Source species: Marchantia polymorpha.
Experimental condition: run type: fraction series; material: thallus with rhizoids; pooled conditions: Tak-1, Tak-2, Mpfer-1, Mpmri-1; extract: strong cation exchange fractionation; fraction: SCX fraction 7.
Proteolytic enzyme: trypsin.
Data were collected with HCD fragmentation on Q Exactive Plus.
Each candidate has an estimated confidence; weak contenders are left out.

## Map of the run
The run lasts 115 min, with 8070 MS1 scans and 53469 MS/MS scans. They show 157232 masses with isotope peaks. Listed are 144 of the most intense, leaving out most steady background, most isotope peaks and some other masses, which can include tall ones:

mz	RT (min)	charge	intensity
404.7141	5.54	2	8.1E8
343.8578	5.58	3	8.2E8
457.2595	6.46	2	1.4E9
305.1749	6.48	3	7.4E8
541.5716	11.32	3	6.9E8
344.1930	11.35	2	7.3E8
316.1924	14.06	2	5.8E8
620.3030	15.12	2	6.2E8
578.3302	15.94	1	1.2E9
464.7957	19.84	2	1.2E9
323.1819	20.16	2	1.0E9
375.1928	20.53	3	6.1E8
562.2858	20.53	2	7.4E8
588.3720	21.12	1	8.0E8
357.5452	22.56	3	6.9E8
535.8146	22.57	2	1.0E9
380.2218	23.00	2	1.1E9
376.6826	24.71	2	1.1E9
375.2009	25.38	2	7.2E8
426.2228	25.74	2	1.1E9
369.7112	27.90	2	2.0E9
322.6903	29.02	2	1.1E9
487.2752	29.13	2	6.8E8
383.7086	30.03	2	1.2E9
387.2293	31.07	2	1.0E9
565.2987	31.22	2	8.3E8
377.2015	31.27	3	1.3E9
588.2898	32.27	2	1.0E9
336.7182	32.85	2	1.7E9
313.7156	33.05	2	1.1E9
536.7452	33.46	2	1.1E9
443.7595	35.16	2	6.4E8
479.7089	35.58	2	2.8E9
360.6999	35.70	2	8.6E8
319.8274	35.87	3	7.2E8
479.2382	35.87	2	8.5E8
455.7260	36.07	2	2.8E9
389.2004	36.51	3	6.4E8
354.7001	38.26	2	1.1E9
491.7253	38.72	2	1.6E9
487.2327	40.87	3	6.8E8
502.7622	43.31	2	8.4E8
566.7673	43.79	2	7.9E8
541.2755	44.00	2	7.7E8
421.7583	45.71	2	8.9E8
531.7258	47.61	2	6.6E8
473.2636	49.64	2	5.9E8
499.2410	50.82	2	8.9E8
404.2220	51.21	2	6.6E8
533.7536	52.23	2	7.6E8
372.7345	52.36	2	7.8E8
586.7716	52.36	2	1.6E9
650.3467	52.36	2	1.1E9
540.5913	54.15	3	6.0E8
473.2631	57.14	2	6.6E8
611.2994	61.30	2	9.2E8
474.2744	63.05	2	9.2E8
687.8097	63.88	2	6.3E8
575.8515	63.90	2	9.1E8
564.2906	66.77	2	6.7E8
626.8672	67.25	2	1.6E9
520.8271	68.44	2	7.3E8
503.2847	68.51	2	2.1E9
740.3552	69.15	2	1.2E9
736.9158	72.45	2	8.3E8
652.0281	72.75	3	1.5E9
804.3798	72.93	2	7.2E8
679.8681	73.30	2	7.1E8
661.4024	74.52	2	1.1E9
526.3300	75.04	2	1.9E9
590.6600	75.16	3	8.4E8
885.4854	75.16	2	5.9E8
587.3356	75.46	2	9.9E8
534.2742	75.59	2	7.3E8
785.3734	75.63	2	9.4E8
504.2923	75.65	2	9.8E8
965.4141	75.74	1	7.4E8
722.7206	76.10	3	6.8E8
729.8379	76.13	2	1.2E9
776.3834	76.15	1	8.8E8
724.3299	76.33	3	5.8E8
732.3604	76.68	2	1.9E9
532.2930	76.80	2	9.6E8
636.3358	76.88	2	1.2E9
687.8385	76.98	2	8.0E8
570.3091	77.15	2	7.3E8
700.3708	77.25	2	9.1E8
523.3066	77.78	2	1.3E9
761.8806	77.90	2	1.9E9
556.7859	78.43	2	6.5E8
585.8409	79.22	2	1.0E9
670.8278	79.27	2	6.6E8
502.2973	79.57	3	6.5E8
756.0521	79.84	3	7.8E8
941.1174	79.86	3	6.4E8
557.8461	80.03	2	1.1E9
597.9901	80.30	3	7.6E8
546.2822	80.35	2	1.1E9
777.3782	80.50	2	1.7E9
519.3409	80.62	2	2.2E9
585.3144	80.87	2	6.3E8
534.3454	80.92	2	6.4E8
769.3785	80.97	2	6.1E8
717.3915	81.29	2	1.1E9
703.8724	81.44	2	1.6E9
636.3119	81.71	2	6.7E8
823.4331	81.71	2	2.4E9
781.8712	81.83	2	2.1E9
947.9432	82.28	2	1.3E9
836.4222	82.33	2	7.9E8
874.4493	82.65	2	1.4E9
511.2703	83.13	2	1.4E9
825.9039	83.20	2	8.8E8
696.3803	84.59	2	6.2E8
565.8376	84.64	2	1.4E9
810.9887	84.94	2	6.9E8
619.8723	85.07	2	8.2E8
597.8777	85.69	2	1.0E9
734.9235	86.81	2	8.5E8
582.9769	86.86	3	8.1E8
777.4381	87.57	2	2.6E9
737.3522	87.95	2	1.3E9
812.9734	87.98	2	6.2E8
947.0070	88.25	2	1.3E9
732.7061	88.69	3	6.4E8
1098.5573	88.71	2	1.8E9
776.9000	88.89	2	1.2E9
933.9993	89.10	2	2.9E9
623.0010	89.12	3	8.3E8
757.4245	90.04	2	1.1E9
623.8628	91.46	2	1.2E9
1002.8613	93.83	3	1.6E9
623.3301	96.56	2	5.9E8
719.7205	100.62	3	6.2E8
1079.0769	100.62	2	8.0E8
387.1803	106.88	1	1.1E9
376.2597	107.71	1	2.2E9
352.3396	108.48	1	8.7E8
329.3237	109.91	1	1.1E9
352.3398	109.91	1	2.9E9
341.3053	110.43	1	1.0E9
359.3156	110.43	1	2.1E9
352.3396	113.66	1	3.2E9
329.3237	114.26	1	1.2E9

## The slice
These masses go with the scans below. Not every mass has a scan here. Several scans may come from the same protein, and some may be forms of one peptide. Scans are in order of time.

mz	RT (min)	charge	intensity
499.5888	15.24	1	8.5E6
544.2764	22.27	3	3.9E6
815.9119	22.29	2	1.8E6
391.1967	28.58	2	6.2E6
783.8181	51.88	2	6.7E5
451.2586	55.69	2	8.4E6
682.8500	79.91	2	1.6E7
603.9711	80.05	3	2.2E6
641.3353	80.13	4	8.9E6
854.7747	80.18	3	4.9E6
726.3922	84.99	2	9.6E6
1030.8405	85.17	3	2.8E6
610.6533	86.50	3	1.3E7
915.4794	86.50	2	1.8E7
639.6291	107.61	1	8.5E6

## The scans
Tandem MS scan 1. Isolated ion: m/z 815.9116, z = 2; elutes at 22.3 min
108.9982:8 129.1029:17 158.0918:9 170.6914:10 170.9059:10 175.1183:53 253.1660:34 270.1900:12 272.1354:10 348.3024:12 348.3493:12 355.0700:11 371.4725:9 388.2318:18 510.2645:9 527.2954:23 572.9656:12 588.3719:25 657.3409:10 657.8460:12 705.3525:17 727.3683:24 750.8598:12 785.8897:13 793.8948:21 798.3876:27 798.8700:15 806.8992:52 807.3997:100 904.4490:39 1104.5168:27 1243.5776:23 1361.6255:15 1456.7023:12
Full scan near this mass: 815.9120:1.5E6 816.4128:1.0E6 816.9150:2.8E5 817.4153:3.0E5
Assignment: LRQEAEAQSTEVNR (90%)
Explained peaks: 175.1183 y1, 388.2318 y3, 705.3525 y6, 904.4490 y8, 1104.5168 y10, 1361.6255 y12, 270.1900 b2, 527.2954 b4, 727.3683 b6, 1243.5776 b11, 1456.7023 b13, 158.0918 y1-NH3, 272.1354 y2-NH3, 750.8598 y13-NH3++, 253.1660 b2-NH3, 510.2645 b4-NH3, 806.8992 parent-H2O++, 807.3997 parent-NH3++

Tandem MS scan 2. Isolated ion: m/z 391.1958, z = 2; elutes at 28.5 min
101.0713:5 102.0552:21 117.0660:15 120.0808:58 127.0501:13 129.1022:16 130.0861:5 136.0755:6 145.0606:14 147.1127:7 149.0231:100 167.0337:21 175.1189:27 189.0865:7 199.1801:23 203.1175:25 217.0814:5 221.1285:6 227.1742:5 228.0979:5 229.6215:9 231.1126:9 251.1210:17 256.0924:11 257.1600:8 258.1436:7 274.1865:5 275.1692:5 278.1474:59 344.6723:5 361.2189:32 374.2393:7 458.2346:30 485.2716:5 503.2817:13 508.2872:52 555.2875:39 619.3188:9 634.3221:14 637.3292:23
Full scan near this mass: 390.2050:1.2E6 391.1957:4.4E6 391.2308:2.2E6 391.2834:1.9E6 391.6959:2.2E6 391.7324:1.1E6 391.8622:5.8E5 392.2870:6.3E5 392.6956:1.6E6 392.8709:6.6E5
Assignment: GSEFSVR (90%)
Explained peaks: 175.1189 y1, 274.1865 y2, 361.2189 y3, 508.2872 y4, 637.3292 y5, 145.0606 b2, 257.1600 y2-NH3, 619.3188 y5-H2O, 127.0501 b2-H2O, 256.0924 b3-H2O, 117.0660 a2, 102.0552 immonium E, 120.0808 immonium F

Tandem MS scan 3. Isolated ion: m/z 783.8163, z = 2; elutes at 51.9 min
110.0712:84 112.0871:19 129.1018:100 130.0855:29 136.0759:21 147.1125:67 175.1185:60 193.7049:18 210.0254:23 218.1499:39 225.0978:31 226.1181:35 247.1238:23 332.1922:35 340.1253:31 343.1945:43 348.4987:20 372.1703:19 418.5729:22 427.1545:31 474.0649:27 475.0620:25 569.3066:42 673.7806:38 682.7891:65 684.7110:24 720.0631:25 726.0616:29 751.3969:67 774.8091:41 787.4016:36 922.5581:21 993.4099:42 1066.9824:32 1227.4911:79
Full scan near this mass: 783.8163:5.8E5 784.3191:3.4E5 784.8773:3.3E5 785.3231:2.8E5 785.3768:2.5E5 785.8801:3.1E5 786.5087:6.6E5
Assignment: DSHSFEC[+57.0215]DAWNAK (95%)
Explained peaks: 147.1125 y1, 218.1499 y2, 332.1922 y3, 993.4099 y8, 682.7891 y11++, 340.1253 b3, 427.1545 b4, 129.1018 y1-H2O, 130.0855 y1-NH3, 673.7806 y11-H2O++, 774.8091 parent-H2O++, 225.0978 internal-SH, 110.0712 immonium H

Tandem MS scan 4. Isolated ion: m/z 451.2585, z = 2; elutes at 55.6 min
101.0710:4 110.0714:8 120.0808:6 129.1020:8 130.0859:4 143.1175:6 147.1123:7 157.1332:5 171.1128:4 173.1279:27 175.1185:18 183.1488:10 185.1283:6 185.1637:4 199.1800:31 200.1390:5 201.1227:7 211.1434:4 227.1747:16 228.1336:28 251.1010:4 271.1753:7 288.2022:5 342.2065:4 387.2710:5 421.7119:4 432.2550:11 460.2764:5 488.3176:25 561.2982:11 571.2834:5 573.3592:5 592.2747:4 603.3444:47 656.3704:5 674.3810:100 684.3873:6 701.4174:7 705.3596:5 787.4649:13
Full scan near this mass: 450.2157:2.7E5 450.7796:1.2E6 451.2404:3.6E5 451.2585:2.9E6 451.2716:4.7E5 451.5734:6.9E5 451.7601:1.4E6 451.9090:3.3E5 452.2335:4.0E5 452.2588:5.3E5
Assignment: GGLADTVLR (99%)
Explained peaks: 175.1185 y1, 288.2022 y2, 387.2710 y3, 488.3176 y4, 603.3444 y5, 674.3810 y6, 787.4649 y7, 228.1336 b3, 271.1753 y2-NH3, 656.3704 y6-H2O, 200.1390 a3, 143.1175 internal-GL-CO, 157.1332 internal-LA-CO, 171.1128 internal-GL, 173.1279 internal-TV-CO, 185.1283 internal-LA, 201.1227 internal-TV

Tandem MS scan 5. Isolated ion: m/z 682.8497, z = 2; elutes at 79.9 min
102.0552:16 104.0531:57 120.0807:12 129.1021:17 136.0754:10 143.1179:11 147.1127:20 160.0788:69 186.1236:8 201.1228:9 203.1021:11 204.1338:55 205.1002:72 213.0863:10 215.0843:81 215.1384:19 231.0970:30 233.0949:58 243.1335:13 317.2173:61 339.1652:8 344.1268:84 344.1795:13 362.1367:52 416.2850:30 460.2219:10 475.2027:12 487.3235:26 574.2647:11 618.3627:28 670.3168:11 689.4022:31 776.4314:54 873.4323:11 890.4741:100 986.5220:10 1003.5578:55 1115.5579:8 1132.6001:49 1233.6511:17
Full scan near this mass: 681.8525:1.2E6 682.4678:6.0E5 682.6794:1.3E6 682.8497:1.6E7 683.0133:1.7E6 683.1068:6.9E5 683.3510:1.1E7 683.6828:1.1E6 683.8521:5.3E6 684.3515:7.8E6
Assignment: MTELNSAMAVLGK (99%)
Explained peaks: 147.1127 y1, 204.1338 y2, 317.2173 y3, 416.2850 y4, 487.3235 y5, 618.3627 y6, 689.4022 y7, 776.4314 y8, 890.4741 y9, 1003.5578 y10, 1132.6001 y11, 1233.6511 y12, 233.0949 b2, 362.1367 b3, 129.1021 y1-H2O, 186.1236 y2-H2O, 986.5220 y10-NH3, 215.0843 b2-H2O, 344.1268 b3-H2O, 205.1002 a2, 203.1021 internal-TE-CO, 213.0863 internal-TE-H2O, 215.1384 internal-EL-CO, 231.0970 internal-TE, 243.1335 internal-EL, 344.1795 internal-TEL, 102.0552 immonium E, 104.0531 immonium M

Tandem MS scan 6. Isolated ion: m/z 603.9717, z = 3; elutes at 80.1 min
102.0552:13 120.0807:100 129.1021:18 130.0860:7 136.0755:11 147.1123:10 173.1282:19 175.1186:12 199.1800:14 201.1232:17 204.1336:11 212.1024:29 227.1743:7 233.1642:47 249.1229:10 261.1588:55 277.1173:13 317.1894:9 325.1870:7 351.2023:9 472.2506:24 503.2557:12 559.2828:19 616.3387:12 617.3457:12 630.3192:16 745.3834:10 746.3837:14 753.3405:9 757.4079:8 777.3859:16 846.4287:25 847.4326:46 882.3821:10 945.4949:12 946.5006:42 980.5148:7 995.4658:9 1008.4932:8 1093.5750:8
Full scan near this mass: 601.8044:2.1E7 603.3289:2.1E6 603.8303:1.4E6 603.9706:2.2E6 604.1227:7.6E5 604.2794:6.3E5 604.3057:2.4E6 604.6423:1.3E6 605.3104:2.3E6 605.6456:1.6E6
Assignment: EKDLATVFEFASPNNK (90%)
Explained peaks: 147.1123 y1, 261.1588 y2, 472.2506 y4, 559.2828 y5, 630.3192 y6, 777.3859 y7, 757.4079 b7, 129.1021 y1-H2O, 130.0860 y1-NH3, 102.0552 a1, 120.0807 immonium F
Apparently also in the isolation window: LFVTELADAAR, charge 2, m/z 603.33; its peaks: 175.1186 y1, 503.2557 y5, 616.3387 y6, 745.3834 y7, 846.4287 y8, 945.4949 y9

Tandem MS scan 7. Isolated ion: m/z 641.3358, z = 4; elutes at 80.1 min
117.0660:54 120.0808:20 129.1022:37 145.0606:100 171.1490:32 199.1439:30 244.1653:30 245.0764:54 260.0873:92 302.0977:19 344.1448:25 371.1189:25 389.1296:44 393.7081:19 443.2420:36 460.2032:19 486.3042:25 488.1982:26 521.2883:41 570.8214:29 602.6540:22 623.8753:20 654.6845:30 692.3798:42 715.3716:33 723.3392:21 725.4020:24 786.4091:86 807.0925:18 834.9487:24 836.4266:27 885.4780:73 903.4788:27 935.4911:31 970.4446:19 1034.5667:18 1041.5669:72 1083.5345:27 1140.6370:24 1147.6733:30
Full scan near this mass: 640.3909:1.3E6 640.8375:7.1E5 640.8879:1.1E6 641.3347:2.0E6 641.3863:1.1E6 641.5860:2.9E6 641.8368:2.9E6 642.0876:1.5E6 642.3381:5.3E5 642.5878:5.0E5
Assignment: SGDEVIGVHSLNDVVGVVANDKNPK (99%)
Explained peaks: 244.1653 y2, 486.3042 y4, 715.3716 y6, 786.4091 y7, 393.7081 y7++, 885.4780 y8, 443.2420 y8++, 1041.5669 y10, 521.2883 y10++, 1140.6370 y11, 570.8214 y11++, 834.9487 y16++, 903.4788 y17++, 602.6540 y17+++, 654.6845 y19+++, 692.3798 y20+++, 725.4020 y21+++, 145.0606 b2, 260.0873 b3, 389.1296 b4, 488.1982 b5, 129.1022 y1-H2O, 371.1189 b4-H2O, 117.0660 a2, 460.2032 a5, 171.1490 internal-VV-CO, 199.1439 internal-VV, 245.0764 internal-DE, 302.0977 internal-GDE, 344.1448 internal-DEV

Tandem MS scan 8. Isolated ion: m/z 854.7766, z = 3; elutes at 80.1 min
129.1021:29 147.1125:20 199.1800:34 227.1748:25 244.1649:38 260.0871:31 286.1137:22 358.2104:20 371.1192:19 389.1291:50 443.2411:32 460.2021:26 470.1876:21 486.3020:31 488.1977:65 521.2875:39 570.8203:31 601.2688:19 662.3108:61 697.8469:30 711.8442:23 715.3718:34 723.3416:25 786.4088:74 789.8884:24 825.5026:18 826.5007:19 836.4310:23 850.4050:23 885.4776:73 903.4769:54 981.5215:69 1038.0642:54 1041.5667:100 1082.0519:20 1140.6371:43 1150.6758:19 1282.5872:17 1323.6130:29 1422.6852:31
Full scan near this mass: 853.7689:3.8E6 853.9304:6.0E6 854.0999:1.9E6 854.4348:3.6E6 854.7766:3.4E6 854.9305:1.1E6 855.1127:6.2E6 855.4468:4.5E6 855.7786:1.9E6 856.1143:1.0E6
The same neutral mass as scan 7, at another charge and at about the same time. Shared peaks include scan 7's y7, y8, y8++, y10, y10++, y11, y11++ and y17++.
Assignment: SGDEVIGVHSLNDVVGVVANDKNPK (99%)
Explained peaks: 147.1125 y1, 244.1649 y2, 358.2104 y3, 486.3020 y4, 715.3718 y6, 786.4088 y7, 885.4776 y8, 443.2411 y8++, 1041.5667 y10, 521.2875 y10++, 1140.6371 y11, 570.8203 y11++, 903.4769 y17++, 981.5215 y19++, 1038.0642 y20++, 260.0871 b3, 389.1291 b4, 488.1977 b5, 1323.6130 b13, 662.3108 b13++, 1422.6852 b14, 711.8442 b14++, 789.8884 b16++, 129.1021 y1-H2O, 371.1192 b4-H2O, 470.1876 b5-H2O, 460.2021 a5

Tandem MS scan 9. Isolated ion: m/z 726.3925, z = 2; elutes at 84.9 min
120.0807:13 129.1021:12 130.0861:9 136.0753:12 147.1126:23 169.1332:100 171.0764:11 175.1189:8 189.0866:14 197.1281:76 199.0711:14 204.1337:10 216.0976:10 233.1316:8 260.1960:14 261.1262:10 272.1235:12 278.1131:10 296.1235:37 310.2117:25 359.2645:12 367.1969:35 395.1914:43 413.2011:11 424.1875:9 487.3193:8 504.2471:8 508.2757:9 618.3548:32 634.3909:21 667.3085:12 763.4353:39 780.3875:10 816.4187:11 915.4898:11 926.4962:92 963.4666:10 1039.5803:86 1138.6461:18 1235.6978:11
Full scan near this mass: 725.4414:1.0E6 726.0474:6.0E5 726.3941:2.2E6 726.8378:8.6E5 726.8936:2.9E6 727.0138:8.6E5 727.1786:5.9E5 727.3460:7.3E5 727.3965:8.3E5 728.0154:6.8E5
Assignment: ESPVLYEFQVIK (99%)
Explained peaks: 147.1126 y1, 260.1960 y2, 359.2645 y3, 487.3193 y4, 634.3909 y5, 763.4353 y6, 926.4962 y7, 1039.5803 y8, 1138.6461 y9, 1235.6978 y10, 618.3548 y10++, 413.2011 b4, 129.1021 y1-H2O, 130.0861 y1-NH3, 199.0711 b2-H2O, 296.1235 b3-H2O, 395.1914 b4-H2O, 508.2757 b5-H2O, 189.0866 a2, 169.1332 internal-PV-CO, 197.1281 internal-PV, 310.2117 internal-PVL, 504.2471 internal-EFQV, 120.0807 immonium F, 136.0753 immonium Y

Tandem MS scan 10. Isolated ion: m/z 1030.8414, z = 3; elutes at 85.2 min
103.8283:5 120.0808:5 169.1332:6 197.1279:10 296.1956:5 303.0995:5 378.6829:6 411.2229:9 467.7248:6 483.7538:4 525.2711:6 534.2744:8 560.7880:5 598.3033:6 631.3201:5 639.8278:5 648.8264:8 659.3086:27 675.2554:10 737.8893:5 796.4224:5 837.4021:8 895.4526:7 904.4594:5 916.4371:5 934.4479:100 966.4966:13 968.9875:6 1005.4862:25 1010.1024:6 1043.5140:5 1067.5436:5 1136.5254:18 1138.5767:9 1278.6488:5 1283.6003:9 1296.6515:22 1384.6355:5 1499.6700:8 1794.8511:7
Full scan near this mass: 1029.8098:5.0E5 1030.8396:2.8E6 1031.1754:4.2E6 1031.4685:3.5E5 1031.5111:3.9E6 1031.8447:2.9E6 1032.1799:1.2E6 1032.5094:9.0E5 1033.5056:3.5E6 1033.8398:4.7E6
Assignment: QRSESAPPITAGTPVVDTFMAPPSYDDIK (98%)
Explained peaks: 837.4021 y7, 934.4479 y8, 467.7248 y8++, 1005.4862 y9, 1136.5254 y10, 1283.6003 y11, 1384.6355 y12, 1499.6700 y13, 1794.8511 y16, 659.3086 b6, 378.6829 b7++, 966.4966 b9, 483.7538 b9++, 1067.5436 b10, 534.2744 b10++, 1138.5767 b11, 598.3033 b12++, 1296.6515 b13, 648.8264 b13++, 796.4224 b16++, 904.4594 b18++, 1043.5140 b20++, 916.4371 y8-H2O, 525.2711 b10-H2O++, 560.7880 b11-H2O++, 1278.6488 b13-H2O, 639.8278 b13-H2O++, 737.8893 b15-H2O++, 895.4526 b18-H2O++, 968.9875 b19-H2O++, 169.1332 internal-PV-CO, 197.1279 internal-PV, 296.1956 internal-PVV, 411.2229 internal-PVVD, 675.2554 internal-PPSYDD, 120.0808 immonium F

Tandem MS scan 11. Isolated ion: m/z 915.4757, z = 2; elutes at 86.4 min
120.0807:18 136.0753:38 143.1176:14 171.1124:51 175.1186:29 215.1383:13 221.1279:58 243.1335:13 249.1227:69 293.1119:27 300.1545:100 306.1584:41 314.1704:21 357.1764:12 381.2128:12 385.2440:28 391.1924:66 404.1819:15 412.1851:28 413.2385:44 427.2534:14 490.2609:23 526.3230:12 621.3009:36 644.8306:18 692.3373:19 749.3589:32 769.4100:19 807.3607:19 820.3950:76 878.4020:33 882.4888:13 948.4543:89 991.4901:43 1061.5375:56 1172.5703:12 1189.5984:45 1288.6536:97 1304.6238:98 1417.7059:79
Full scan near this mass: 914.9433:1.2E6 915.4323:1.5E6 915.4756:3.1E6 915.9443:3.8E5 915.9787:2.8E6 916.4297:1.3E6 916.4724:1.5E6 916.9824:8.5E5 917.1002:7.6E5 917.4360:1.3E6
Assignment: VAEILDQLQAQMVSER (99%)
Explained peaks: 175.1186 y1, 391.1924 y3, 490.2609 y4, 621.3009 y5, 749.3589 y6, 820.3950 y7, 948.4543 y8, 1061.5375 y9, 1189.5984 y10, 1304.6238 y11, 1417.7059 y12, 171.1124 b2, 300.1545 b3, 413.2385 b4, 526.3230 b5, 769.4100 b7, 882.4888 b8, 1172.5703 y10-NH3, 143.1176 a2, 385.2440 a4, 215.1383 internal-EI-CO, 243.1335 internal-EI, 314.1704 internal-AEI, 357.1764 internal-LDQ, 427.2534 internal-AEIL

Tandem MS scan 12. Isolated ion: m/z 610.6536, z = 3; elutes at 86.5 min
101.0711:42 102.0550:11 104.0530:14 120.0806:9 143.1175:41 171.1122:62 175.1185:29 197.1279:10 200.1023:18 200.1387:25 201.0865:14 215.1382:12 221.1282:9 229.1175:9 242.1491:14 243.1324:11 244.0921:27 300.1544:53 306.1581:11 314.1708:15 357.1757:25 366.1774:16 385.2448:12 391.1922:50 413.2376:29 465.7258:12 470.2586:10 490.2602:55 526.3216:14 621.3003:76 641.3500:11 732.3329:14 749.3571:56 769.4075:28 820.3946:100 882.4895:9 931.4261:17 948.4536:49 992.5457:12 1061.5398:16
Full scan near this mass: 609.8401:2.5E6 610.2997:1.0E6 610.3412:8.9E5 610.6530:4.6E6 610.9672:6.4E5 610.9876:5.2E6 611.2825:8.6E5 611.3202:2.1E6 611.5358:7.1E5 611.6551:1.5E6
The same neutral mass as scan 11, in a different charge state and at about the same time. Shared peaks include scan 11's y1, y3, y4, y5, y6, y7, y8 and y9.
Assignment: VAEILDQLQAQMVSER (99%)
Explained peaks: 175.1185 y1, 391.1922 y3, 490.2602 y4, 621.3003 y5, 749.3571 y6, 820.3946 y7, 948.4536 y8, 1061.5398 y9, 171.1122 b2, 300.1544 b3, 413.2376 b4, 526.3216 b5, 641.3500 b6, 769.4075 b7, 882.4895 b8, 732.3329 y6-NH3, 366.1774 y6-H2O++, 931.4261 y8-NH3, 465.7258 y8-H2O++, 992.5457 b9-H2O, 143.1175 a2, 385.2448 a4, 200.1023 internal-QA, 201.0865 internal-AE, 215.1382 internal-EI-CO, 229.1175 internal-LD, 242.1491 internal-QL, 243.1324 internal-EI, 244.0921 internal-DQ, 314.1708 internal-AEI, 357.1757 internal-LDQ, 470.2586 internal-ILDQ, 101.0711 immonium Q, 102.0550 immonium E, 104.0530 immonium M

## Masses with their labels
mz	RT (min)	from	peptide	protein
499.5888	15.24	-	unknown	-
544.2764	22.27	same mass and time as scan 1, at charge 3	LRQEAEAQSTEVNR	SH3 domain-containing protein (A0AAF6C106)
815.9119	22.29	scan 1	LRQEAEAQSTEVNR	SH3 domain-containing protein (A0AAF6C106)
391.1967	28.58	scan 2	GSEFSVR	DnaJ homologue subfamily C GRV2/DNAJC13 N-terminal domain-containing protein (A0A176WCD4)
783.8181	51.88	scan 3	DSHSFEC[+57.0215]DAWNAK	DnaJ homologue subfamily C GRV2/DNAJC13 N-terminal domain-containing protein (A0A176WCD4)
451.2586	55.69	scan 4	GGLADTVLR	DnaJ homologue subfamily C GRV2/DNAJC13 N-terminal domain-containing protein (A0A176WCD4)
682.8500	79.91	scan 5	MTELNSAMAVLGK	SH3 domain-containing protein (A0AAF6C106)
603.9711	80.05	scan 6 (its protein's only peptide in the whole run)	EKDLATVFEFASPNNK	Uncharacterized protein (A0A176VVI0) (rests on one peptide)
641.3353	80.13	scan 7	SGDEVIGVHSLNDVVGVVANDKNPK	DnaJ homologue subfamily C GRV2/DNAJC13 N-terminal domain-containing protein (A0A176WCD4)
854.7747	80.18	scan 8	SGDEVIGVHSLNDVVGVVANDKNPK	DnaJ homologue subfamily C GRV2/DNAJC13 N-terminal domain-containing protein (A0A176WCD4)
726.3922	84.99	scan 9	ESPVLYEFQVIK	DnaJ homologue subfamily C GRV2/DNAJC13 N-terminal domain-containing protein (A0A176WCD4)
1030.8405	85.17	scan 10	QRSESAPPITAGTPVVDTFMAPPSYDDIK	SH3 domain-containing protein (A0AAF6C106)
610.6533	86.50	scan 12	VAEILDQLQAQMVSER	SH3 domain-containing protein (A0AAF6C106)
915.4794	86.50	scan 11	VAEILDQLQAQMVSER	SH3 domain-containing protein (A0AAF6C106)
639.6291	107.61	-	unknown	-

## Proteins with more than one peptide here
- Scans 1, 5, 10, 11 and 12: 4 peptides of SH3 domain-containing protein (Mp_7g18190, A0AAF6C106). These scans cover residues 159-172, 197-209 and 244-288 of its 383 residues.
- Scans 2, 3, 4, 7, 8 and 9: 5 peptides of DnaJ homologue subfamily C GRV2/DNAJC13 N-terminal domain-containing protein (AXG93_857s1430, A0A176WCD4). These scans cover residues 117-125, 228-239, 263-287, 322-328 and 895-907 of its 2974 residues.